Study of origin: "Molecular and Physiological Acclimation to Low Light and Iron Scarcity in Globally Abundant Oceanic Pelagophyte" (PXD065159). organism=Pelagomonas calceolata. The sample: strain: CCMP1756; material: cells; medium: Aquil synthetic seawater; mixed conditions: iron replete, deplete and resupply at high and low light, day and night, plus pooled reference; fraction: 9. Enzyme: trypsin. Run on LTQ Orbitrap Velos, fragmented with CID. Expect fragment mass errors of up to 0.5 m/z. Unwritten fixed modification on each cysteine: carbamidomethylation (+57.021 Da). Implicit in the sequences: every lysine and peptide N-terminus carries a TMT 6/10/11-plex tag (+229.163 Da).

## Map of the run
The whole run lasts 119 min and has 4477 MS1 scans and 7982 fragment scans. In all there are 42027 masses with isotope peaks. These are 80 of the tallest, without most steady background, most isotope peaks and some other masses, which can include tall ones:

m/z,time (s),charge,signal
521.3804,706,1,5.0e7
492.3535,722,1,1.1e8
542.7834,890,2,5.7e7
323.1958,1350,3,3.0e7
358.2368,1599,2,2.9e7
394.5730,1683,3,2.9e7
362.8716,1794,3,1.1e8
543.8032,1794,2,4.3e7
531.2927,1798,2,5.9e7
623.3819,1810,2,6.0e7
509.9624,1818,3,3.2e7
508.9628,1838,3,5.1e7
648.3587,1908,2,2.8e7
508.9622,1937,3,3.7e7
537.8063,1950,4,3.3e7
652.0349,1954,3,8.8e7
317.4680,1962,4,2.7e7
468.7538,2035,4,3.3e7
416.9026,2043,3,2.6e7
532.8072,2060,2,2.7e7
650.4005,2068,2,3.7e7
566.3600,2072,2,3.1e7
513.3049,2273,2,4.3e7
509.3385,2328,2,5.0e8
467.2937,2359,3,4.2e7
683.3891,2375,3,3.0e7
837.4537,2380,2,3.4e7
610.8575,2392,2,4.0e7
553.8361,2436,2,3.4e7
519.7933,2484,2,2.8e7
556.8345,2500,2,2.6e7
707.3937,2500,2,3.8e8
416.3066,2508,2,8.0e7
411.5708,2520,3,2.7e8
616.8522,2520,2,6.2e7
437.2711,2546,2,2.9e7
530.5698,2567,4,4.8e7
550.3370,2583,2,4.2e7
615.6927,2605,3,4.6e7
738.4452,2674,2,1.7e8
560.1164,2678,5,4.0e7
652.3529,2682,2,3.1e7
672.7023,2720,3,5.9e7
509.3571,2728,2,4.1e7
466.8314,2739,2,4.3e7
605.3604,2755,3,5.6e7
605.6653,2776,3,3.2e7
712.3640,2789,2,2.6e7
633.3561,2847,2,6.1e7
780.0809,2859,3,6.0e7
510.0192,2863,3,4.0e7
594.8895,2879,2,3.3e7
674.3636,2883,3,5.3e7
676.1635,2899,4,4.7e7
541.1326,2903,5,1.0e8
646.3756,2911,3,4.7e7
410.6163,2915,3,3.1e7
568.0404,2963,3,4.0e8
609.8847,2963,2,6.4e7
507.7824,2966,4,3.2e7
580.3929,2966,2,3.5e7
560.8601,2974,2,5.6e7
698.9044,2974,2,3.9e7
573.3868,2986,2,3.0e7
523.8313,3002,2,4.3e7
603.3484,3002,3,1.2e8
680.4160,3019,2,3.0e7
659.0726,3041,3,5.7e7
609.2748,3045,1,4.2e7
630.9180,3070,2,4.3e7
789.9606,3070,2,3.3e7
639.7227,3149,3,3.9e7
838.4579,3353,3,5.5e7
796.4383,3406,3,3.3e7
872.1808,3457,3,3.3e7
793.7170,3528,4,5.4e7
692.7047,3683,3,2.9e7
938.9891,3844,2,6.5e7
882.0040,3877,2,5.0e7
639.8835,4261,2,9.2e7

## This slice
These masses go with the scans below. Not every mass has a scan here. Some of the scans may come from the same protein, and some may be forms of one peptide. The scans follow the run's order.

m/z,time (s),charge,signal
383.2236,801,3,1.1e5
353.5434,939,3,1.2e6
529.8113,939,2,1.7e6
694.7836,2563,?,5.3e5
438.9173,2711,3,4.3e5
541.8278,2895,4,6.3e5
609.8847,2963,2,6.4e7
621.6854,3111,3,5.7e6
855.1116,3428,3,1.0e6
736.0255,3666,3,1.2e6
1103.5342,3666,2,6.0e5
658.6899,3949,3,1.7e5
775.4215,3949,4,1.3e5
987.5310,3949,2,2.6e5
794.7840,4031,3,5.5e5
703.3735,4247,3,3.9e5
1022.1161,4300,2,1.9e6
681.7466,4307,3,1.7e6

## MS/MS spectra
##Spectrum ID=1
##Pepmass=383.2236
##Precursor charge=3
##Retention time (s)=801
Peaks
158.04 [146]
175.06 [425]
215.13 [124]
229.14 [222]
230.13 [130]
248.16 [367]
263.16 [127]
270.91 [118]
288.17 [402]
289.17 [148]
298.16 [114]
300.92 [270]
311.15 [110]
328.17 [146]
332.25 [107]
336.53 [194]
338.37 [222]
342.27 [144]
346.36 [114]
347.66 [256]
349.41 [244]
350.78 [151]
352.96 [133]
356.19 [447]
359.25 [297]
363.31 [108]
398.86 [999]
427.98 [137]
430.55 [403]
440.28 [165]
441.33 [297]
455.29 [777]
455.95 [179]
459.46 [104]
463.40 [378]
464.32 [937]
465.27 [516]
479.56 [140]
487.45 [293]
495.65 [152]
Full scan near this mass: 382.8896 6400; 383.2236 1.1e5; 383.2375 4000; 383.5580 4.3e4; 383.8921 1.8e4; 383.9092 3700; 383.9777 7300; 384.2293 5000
Candidate: ARM(+15.99)NAAIR [80%]
Source protein: AAA+ ATPase domain-containing protein (PECAL_3P11740, A0A8J2WWG8), if the peptide is right
Matched peaks: y1-NH3 (158.04), y1 (175.06), b2 2+ (229.14), y2 (288.17), y6 2+ (346.36), y3 (359.25), b6 2+ (430.55), b2-NH3 (440.28), b7 2+ (487.45)

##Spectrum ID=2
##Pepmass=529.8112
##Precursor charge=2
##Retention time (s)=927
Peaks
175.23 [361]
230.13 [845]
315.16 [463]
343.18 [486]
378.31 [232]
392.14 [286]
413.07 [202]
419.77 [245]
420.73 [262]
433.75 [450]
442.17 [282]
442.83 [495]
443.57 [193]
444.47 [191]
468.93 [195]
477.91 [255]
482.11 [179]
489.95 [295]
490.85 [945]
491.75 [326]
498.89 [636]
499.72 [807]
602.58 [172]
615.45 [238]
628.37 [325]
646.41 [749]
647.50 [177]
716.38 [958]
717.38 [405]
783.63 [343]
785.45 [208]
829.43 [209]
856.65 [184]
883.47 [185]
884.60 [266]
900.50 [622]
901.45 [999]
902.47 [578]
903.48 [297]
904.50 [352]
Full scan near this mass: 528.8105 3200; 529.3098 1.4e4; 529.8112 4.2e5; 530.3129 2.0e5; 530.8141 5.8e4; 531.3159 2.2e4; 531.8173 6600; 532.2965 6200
Candidate: ITTTHTR [90%]
Source protein: 50S ribosomal protein L17 (PCAL00307_LOCUS22425, A0A7S4A8H1)
Matched peaks: y1 (175.23), a1 (315.16), b1 (343.18), y3 (413.07), b6 2+ (442.83), y5 (615.45), b4 (646.41), b4 iso1 (647.50), y6 (716.38), y6 iso1 (717.38), b5 (783.63), b6 (884.60)

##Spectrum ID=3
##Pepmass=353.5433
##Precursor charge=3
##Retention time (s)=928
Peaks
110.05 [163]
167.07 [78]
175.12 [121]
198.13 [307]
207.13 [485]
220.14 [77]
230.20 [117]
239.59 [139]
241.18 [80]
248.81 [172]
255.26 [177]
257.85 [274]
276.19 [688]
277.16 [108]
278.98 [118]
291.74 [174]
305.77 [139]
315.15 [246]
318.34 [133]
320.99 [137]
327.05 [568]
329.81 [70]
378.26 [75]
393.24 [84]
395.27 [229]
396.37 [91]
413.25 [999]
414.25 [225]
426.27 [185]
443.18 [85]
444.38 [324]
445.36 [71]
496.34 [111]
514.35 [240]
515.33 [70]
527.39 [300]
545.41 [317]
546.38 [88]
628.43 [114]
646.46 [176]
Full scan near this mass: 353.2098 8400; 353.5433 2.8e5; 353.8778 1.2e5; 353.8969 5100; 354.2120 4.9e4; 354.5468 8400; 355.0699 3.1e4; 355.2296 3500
The same neutral mass as scan 2, at another charge and at about the same time. Shared peaks include that scan's b4, y1 and y3.
Candidate: ITTTHTR [99%]
Source protein: 50S ribosomal protein L17 (PCAL00307_LOCUS22425, A0A7S4A8H1)
Matched peaks: imm(H) (110.05), y1 (175.12), y3 2+ (207.13), y4-H2O 2+ (248.81), y4 2+ (257.85), y2 (276.19), y3-H2O (395.27), y3 (413.25), y3 iso1 (414.25), b2-H2O (426.27), b2 (444.38), b2 iso1 (445.36), y4-H2O (496.34), y4 (514.35), y4 iso1 (515.33), b3-H2O (527.39), b3 (545.41), b3 iso1 (546.38), b4-H2O (628.43), b4 (646.46)

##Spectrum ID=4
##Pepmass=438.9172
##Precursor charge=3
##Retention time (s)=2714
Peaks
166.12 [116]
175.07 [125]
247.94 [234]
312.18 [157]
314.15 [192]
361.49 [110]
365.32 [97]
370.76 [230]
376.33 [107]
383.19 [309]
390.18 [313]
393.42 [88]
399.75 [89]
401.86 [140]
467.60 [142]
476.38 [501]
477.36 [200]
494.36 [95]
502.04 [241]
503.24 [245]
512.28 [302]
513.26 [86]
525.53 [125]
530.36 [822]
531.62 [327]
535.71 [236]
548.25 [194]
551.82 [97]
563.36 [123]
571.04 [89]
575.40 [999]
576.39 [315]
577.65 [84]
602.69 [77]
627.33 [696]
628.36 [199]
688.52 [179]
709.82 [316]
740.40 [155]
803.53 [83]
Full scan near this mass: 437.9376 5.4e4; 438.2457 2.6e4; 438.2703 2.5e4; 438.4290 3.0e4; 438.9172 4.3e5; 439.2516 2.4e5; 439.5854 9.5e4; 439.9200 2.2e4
Candidate: FVVIDEAHR [99%]
Source protein: Chromatin-remodeling complex ATPase chain (PECAL_4P12690, A0A8J2SW57)
Matched peaks: y1 (175.07), y2 (312.18), y5 2+ (314.15), y6 2+ (370.76), y3 (383.19), b5-H2O 2+ (393.42), b2 (476.38), b2 iso1 (477.36), y4 (512.28), y4 iso1 (513.26), b8 2+ (571.04), b3 (575.40), b3 iso1 (576.39), y5 (627.33), y5 iso1 (628.36), b4 (688.52), y6 (740.40), b5 (803.53)

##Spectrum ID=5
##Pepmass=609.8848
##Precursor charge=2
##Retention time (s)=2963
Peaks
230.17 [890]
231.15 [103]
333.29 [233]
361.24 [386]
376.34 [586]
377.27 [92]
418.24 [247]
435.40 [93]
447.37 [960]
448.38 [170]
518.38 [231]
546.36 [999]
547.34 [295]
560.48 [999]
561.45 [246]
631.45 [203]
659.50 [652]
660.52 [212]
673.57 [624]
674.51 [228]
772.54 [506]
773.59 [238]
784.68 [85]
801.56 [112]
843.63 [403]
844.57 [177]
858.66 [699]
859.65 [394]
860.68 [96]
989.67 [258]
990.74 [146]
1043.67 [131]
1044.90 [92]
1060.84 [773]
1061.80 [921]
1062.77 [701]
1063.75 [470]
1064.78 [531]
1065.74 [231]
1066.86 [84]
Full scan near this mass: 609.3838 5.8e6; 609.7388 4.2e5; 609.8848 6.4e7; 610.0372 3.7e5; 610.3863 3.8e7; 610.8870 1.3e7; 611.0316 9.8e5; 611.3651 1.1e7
Candidate: MGQILAK [99%]
Source protein: AAA+ ATPase domain-containing protein (PECAL_3P11740, A0A8J2WWG8)
Matched peaks: a1 (333.29), b1 (361.24), y1 (376.34), y1 iso1 (377.27), b2 (418.24), y2 (447.37), y2 iso1 (448.38), a3 (518.38), b3 (546.36), b3 iso1 (547.34), y3 (560.48), y3 iso1 (561.45), a4 (631.45), b4 (659.50), b4 iso1 (660.52), y4 (673.57), y4 iso1 (674.51), b5 (772.54), b5 iso1 (773.59), y5-NH3 (784.68), y5 (801.56), b6 (843.63), b6 iso1 (844.57), y6 (858.66), y6 iso1 (859.65)

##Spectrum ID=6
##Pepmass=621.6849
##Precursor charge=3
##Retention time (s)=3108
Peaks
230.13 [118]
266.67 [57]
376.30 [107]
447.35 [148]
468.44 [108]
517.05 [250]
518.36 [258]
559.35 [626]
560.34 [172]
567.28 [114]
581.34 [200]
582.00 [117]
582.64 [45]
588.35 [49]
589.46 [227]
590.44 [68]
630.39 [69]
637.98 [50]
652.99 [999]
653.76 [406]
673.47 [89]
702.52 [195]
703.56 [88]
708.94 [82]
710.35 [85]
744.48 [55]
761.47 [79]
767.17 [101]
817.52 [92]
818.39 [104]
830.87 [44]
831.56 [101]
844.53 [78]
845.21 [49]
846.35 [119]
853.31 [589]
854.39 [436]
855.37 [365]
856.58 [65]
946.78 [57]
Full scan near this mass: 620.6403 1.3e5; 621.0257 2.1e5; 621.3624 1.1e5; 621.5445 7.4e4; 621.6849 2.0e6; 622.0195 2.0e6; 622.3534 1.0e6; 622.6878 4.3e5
Candidate: TIDAMRDELAAAK [99%]
Source protein: Ribulose-phosphate 3-epimerase (PCAL00307_LOCUS114, A0A6S8QFJ5)
Matched peaks: y1 (376.30), y2 (447.35), b7 2+ (517.05), y3 (518.36), b3 (559.35), b3 iso1 (560.34), b8 2+ (581.34), y4 (589.46), y4 iso1 (590.44), b4 (630.39), b9 2+ (637.98), y10 2+ (652.99), b10 2+ (673.47), y5 (702.52), y5 iso1 (703.56), b11 2+ (708.94), y11 2+ (710.35), b12 2+ (744.48), b5 (761.47), y12 2+ (767.17), y6 (831.56)

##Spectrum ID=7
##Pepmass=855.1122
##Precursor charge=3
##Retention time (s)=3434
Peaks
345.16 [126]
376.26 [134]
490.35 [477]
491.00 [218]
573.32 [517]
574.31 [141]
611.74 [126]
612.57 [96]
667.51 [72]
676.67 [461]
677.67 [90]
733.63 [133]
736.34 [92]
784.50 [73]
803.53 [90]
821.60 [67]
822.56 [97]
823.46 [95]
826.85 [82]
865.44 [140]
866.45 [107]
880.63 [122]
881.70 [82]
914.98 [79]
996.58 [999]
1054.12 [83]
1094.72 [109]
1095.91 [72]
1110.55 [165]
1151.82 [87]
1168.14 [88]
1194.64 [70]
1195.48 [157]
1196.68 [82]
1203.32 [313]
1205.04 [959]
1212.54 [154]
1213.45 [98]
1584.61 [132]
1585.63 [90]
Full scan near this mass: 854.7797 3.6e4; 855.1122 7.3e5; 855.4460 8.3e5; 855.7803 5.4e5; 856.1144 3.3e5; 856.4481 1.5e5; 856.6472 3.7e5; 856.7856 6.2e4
Candidate: DLDYEMTDEAGDVFKK [99%]
Source protein: AAA+ ATPase domain-containing protein (PECAL_3P11740, A0A8J2WWG8)
Matched peaks: b1 (345.16), y1 (376.26), y4 2+ (490.35), b3 (573.32), b3 iso1 (574.31), y8-H2O 2+ (667.51), y8 2+ (676.67), y2 (733.63), b4 (736.34), y10 2+ (784.50), b5 (865.44), y3 (880.63), y3 iso1 (881.70), y12 2+ (914.98), y5 (1094.72), y5 iso1 (1095.91), y15 2+ (1110.55), y6 (1151.82), b8-H2O (1194.64), b8 (1212.54), b8 iso1 (1213.45), b12 (1584.61), b12 iso1 (1585.63)

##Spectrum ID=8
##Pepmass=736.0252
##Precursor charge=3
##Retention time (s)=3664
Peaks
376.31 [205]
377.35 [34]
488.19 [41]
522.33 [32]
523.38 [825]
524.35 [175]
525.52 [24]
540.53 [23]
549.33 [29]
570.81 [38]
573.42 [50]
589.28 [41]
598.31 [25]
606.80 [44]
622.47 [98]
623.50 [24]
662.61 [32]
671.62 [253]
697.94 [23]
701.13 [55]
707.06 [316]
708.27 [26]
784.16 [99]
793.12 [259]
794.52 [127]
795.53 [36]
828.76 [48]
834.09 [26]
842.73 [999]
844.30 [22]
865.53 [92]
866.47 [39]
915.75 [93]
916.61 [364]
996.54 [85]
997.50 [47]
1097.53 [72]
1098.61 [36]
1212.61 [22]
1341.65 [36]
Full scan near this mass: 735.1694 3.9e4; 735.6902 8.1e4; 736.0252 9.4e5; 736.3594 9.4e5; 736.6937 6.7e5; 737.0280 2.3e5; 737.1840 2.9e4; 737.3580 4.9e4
Against scan 7, this peptide measures about 357.26 Da lighter. Recurring here: scan 7's b3, b8 and y1. Shifted by that mass: that scan's y3 to 523.38 (y2 here), y6 to 794.52 (y5 here).
Candidate: DLDYEMTDEAGDVFK [99%]
Source protein: AAA+ ATPase domain-containing protein (PECAL_3P11740, A0A8J2WWG8)
Matched peaks: y1 (376.31), y1 iso1 (377.35), y2 (523.38), y2 iso1 (524.35), b7 2+ (549.33), b3 (573.42), b8 2+ (606.80), y3 (622.47), y3 iso1 (623.50), y10 2+ or b9 2+ (671.62), b10-H2O 2+ (697.94), b10 2+ (707.06), b12-H2O 2+ (784.16), b12 2+ (793.12), y5 (794.52), y5 iso1 (795.53), b13 2+ (842.73), y6 (865.53), y6 iso1 (866.47), b14 2+ (915.75), b6 (996.54), b6 iso1 (997.50), b7 (1097.53), b7 iso1 (1098.61), b8 (1212.61)

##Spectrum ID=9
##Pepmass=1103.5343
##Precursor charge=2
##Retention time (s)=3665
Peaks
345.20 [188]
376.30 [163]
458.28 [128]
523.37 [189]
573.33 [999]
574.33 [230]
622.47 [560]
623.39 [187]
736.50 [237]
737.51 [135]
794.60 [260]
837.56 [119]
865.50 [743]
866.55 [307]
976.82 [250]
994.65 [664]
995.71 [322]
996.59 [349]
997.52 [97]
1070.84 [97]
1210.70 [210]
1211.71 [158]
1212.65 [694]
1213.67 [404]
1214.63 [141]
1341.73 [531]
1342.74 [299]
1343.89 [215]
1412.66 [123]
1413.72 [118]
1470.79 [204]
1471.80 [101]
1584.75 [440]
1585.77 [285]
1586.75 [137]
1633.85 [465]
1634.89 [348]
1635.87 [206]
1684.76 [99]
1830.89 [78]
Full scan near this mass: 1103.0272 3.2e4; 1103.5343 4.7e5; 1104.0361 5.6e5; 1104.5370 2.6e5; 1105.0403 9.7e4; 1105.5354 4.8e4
Same neutral mass as scan 8, in a different charge state and at about the same time. The peaks in common include that scan's b3, b6, b8, y1, y2, y3 and y5.
Candidate: DLDYEMTDEAGDVFK [99%]
Source protein: AAA+ ATPase domain-containing protein (PECAL_3P11740, A0A8J2WWG8)
Matched peaks: b1 (345.20), y1 (376.30), b2 (458.28), y2 (523.37), b3 (573.33), b3 iso1 (574.33), y3 (622.47), y3 iso1 (623.39), b4 (736.50), y4 (737.51), y5 (794.60), a5 (837.56), b5 or y6 (865.50), y7 (994.65), y7 iso1 (995.71), b6 (996.59), b6 iso1 (997.52), y9 (1210.70), y9 iso1 (1211.71), b8 (1212.65), b8 iso1 (1213.67), y10 (1341.73), y10 iso1 (1342.74), b10 (1412.66), b10 iso1 (1413.72), y11 (1470.79), y11 iso1 (1471.80), b12 (1584.75), b12 iso1 (1585.77), y12 (1633.85), y12 iso1 (1634.89), b14 (1830.89)

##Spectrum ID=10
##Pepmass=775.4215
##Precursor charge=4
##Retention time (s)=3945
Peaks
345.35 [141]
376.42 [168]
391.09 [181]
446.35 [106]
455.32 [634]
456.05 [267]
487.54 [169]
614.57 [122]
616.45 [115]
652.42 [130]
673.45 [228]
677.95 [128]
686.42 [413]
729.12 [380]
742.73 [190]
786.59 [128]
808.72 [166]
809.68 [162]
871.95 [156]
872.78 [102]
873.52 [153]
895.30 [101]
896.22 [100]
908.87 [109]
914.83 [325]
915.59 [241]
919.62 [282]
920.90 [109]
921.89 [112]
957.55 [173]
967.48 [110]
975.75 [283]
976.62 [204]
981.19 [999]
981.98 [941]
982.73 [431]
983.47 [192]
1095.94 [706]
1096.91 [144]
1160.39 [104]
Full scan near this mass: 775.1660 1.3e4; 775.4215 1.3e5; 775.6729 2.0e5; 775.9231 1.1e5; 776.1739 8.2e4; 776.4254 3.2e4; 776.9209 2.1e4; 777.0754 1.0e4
Candidate: DAAWLEETLKETAASDEFTRK [99%]
Source protein: Glutathione synthetase (PECAL_2P09500, A0A8J2SJ84)
Matched peaks: b1 (345.35), y1 (376.42), y4 2+ (391.09), y5 2+ (455.32), b3 (487.54), y12 3+ (614.57), y3-NH3 (616.45), y13 3+ (652.42), b4 (673.45), y10 2+ (677.95), y15 3+ (729.12), y11 2+ (742.73), b5 (786.59), b10 2+ (808.72), y18 3+ (871.95), b20 3+ (908.87), b12-H2O 2+ (914.83), b16 2+ (1095.94), b17 2+ (1160.39)

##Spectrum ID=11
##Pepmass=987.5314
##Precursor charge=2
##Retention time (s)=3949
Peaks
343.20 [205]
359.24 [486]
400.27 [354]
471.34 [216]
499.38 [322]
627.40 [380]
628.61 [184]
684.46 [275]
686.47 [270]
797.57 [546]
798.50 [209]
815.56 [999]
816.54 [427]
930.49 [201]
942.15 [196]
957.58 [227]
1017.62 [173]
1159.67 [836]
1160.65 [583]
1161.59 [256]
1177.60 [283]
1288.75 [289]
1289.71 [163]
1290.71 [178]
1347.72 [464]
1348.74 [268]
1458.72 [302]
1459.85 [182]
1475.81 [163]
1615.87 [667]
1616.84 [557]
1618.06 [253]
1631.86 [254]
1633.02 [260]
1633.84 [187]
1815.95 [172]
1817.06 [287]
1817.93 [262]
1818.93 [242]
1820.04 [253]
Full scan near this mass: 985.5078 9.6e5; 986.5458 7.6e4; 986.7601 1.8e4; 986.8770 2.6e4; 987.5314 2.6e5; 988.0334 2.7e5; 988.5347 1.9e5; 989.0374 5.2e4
Candidate: LGVQGLCSDEVLDALR [99%]
Source protein: cysteine--tRNA ligase (PCAL00307_LOCUS13996, A0A7S4E920)
Matched peaks: b1 (343.20), y3 (359.24), b2 (400.27), a3 (471.34), b3 (499.38), b4 (627.40), b5 (684.46), y6 (686.47), b6 (797.57), y7 (815.56), y7 iso1 (816.54), y8 (930.49), b7 (957.58), y9 (1017.62), b9 (1159.67), b9 iso1 (1160.65), y10 (1177.60), b10 (1288.75), b10 iso1 (1289.71), y11 (1290.71), y12 (1347.72), y12 iso1 (1348.74), y13-NH3 (1458.72), y13-NH3 iso1 (1459.85), y13 (1475.81), b13 (1615.87), b13 iso1 (1616.84), y15 (1631.86), y15 iso1 (1633.02)

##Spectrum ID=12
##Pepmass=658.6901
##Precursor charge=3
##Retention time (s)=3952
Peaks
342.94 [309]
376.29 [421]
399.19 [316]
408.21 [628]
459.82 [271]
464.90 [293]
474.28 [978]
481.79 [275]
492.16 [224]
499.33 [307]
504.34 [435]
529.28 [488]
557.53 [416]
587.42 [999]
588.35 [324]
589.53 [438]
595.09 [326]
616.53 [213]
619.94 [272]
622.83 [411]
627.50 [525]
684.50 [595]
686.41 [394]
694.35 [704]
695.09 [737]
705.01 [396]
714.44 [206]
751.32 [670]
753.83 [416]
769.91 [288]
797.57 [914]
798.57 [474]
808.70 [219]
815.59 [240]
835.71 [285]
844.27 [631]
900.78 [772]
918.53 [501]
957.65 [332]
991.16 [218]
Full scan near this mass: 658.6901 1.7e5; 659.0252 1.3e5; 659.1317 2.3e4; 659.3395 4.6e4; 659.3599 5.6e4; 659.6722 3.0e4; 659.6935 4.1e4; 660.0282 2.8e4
The same neutral mass as scan 11, in a different charge state and at about the same time. Recurring here: that scan's b3, b4, b5, b6, b7, y6 and y7.
Candidate: LGVQGLCSDEVLDALR [99%]
Source protein: cysteine--tRNA ligase (PCAL00307_LOCUS13996, A0A7S4E920)
Matched peaks: y4 (474.28), b3 (499.33), y5 (587.42), y5 iso1 (588.35), y10 2+ (589.53), b4 (627.50), b5 (684.50), y6 (686.41), b11 2+ (694.35), b12 2+ (751.32), b6 (797.57), b6 iso1 (798.57), b13 2+ (808.70), y7 (815.59), b14 2+ (844.27), b15 2+ (900.78), b7 (957.65)

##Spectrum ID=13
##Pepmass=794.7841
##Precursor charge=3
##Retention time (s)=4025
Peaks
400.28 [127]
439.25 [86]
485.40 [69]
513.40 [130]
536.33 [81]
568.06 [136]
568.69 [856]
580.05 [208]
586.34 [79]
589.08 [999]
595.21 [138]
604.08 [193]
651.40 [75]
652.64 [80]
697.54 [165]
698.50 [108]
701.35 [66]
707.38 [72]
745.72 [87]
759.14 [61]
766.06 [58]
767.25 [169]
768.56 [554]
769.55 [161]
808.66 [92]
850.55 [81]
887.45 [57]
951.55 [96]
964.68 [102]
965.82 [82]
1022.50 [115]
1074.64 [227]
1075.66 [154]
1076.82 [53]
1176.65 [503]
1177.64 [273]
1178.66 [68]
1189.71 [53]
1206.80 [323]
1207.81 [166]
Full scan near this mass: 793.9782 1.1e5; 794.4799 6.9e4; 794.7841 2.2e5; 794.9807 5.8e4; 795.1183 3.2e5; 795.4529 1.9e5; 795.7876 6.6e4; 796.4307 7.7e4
Candidate: LLGALAPVNGAPQTAQDTIFR [99%]
Source protein: TOG domain-containing protein (PECAL_6P17710, A0A8J2X566)
Matched peaks: a3 (485.40), b3 (513.40), y4 (536.33), b10 2+ (568.69), y10-H2O 2+ (580.05), y10 2+ (589.08), b11 2+ (604.08), y5 (651.40), b12 2+ (652.64), b5 (697.54), b13-H2O 2+ (707.38), b14 2+ (767.25), b6 (768.56), b6 iso1 (769.55), y7 (850.55), y8 (951.55), b8 (964.68), y10 (1176.65), y10 iso1 (1177.64), b11-NH3 (1189.71), b11 (1206.80), b11 iso1 (1207.81)

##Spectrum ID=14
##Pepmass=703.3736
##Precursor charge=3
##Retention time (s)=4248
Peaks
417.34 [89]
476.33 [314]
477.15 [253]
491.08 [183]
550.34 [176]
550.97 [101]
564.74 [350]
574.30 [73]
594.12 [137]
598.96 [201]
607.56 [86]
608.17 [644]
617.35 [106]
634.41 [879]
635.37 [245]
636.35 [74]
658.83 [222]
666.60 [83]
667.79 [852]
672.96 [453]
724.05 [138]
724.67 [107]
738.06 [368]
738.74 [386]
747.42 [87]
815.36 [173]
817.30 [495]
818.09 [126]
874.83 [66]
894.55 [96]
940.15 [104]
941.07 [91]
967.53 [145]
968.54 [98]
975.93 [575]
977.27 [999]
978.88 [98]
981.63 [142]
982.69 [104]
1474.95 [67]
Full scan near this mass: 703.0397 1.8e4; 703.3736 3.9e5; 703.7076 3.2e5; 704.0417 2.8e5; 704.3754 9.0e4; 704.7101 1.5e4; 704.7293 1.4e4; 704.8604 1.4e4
Candidate: MDKFFSFIPGMSSR [99%]
Source protein: AAA+ ATPase domain-containing protein (PECAL_3P11740, A0A8J2WWG8)
Matched peaks: b3 2+ (417.34), b2 (476.33), b4 2+ or y9 2+ (491.08), y10 2+ or b5 2+ (564.74), b6 2+ (608.17), y6-NH3 (617.35), y6 (634.41), y6 iso1 (635.37), b8 2+ (738.06), y7 (747.42), b10 2+ (815.36), y12 2+ (817.30), y13 2+ (874.83), y8 (894.55), b13 2+ (967.53), y9 (981.63), y9 iso1 (982.69), b8 (1474.95)

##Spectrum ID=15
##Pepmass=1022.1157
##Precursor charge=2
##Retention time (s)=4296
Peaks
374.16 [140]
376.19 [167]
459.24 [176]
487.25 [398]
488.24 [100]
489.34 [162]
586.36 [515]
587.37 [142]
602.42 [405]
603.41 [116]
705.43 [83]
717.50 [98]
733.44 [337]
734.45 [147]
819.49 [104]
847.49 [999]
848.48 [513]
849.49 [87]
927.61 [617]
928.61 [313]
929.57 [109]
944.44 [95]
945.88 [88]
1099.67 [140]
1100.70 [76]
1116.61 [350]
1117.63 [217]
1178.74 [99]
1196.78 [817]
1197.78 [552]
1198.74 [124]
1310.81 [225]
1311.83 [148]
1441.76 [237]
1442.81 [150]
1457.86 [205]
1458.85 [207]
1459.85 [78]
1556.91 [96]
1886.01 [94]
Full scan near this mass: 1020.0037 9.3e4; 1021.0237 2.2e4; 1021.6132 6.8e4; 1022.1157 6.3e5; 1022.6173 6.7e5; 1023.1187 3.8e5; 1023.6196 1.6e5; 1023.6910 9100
Candidate: SGLVFNPATPLDILK [99%]
Source protein: Ribulose-phosphate 3-epimerase (PCAL00307_LOCUS114, A0A6S8QFJ5)
Matched peaks: b2 (374.16), y1 (376.19), a3 (459.24), b3 (487.25), b3 iso1 (488.24), y2 (489.34), b4 (586.36), b4 iso1 (587.37), y3 (602.42), y3 iso1 (603.41), a5 (705.43), y4 (717.50), b5 (733.44), b5 iso1 (734.45), a6 (819.49), b6 (847.49), b6 iso1 (848.48), y6 (927.61), y6 iso1 (928.61), b7 (944.44), y8 (1099.67), y8 iso1 (1100.70), b9 (1116.61), b9 iso1 (1117.63), y9-H2O (1178.74), y9 (1196.78), y9 iso1 (1197.78), y10 (1310.81), y10 iso1 (1311.83), b12 (1441.76), b12 iso1 (1442.81), y11 (1457.86), y11 iso1 (1458.85), y12 (1556.91)

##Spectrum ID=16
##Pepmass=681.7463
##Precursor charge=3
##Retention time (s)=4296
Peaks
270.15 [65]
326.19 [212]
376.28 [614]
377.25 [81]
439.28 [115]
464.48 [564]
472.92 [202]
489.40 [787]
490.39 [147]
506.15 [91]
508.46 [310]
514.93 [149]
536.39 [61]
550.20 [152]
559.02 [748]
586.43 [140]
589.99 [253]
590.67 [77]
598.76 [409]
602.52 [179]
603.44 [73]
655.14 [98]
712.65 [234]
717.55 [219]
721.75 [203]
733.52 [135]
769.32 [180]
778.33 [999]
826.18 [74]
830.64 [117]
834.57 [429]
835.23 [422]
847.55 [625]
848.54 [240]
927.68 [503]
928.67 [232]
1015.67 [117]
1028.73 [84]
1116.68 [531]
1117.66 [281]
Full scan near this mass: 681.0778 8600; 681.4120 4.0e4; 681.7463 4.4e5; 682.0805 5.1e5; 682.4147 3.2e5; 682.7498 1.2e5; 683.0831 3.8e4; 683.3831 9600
Same neutral mass as scan 15, at another charge and at about the same time. Recurring here: that scan's b5, b6, b9, y1, y2, y3, y4 and y6.
Candidate: SGLVFNPATPLDILK [99%]
Source protein: Ribulose-phosphate 3-epimerase (PCAL00307_LOCUS114, A0A6S8QFJ5)
Matched peaks: y1 (376.28), y1 iso1 (377.25), b7 2+ (472.92), y2 (489.40), y2 iso1 (490.39), b8 2+ (508.46), y7 2+ (514.93), b9 2+ (559.02), b4 (586.43), y9-H2O 2+ (589.99), y9 2+ or b10-H2O 2+ (598.76), y3 (602.52), y3 iso1 (603.44), b11-H2O 2+ (655.14), b12-H2O 2+ (712.65), y4 (717.55), b12 2+ (721.75), b5 (733.52), b13 2+ (778.33), y5 (830.64), b14 2+ (834.57), b6 (847.55), b6 iso1 (848.54), y6 (927.68), y6 iso1 (928.67), b8 (1015.67), y7 (1028.73), b9 (1116.68), b9 iso1 (1117.66)

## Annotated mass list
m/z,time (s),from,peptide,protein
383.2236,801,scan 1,ARM(+15.99)NAAIR (uncertain),"AAA+ ATPase domain-containing protein (A0A8J2WWG8), if the peptide is right"
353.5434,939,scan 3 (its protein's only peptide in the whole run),ITTTHTR,50S ribosomal protein L17 (A0A7S4A8H1) (rests on one peptide)
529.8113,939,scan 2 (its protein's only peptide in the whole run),ITTTHTR,50S ribosomal protein L17 (A0A7S4A8H1) (rests on one peptide)
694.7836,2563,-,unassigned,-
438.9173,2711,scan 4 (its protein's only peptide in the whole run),FVVIDEAHR,Chromatin-remodeling complex ATPase chain (A0A8J2SW57) (rests on one peptide)
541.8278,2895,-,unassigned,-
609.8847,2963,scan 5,MGQILAK,AAA+ ATPase domain-containing protein (A0A8J2WWG8)
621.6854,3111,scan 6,TIDAMRDELAAAK,Ribulose-phosphate 3-epimerase (A0A6S8QFJ5)
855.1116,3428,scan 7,DLDYEMTDEAGDVFKK,AAA+ ATPase domain-containing protein (A0A8J2WWG8)
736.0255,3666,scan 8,DLDYEMTDEAGDVFK,AAA+ ATPase domain-containing protein (A0A8J2WWG8)
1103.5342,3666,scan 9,DLDYEMTDEAGDVFK,AAA+ ATPase domain-containing protein (A0A8J2WWG8)
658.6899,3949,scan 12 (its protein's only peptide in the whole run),LGVQGLCSDEVLDALR,cysteine--tRNA ligase (A0A7S4E920) (rests on one peptide)
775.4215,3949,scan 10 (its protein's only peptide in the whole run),DAAWLEETLKETAASDEFTRK,Glutathione synthetase (A0A8J2SJ84) (rests on one peptide)
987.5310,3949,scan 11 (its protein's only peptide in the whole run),LGVQGLCSDEVLDALR,cysteine--tRNA ligase (A0A7S4E920) (rests on one peptide)
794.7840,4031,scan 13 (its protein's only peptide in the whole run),LLGALAPVNGAPQTAQDTIFR,TOG domain-containing protein (A0A8J2X566) (rests on one peptide)
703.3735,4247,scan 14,MDKFFSFIPGMSSR,AAA+ ATPase domain-containing protein (A0A8J2WWG8)
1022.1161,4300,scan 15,SGLVFNPATPLDILK,Ribulose-phosphate 3-epimerase (A0A6S8QFJ5)
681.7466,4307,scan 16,SGLVFNPATPLDILK,Ribulose-phosphate 3-epimerase (A0A6S8QFJ5)

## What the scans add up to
- Scans 5, 7, 8, 9 and 14: 4 peptides of AAA+ ATPase domain-containing protein (PECAL_3P11740, A0A8J2WWG8). These scans cover residues 229-235, 323-336 and 361-376 of its 451 residues. Scan 1 may belong here too.
- Scans 6, 15 and 16: 2 peptides of Ribulose-phosphate 3-epimerase (PCAL00307_LOCUS114, A0A6S8QFJ5). These scans cover residues 153-167 and 255-267 of its 275 residues.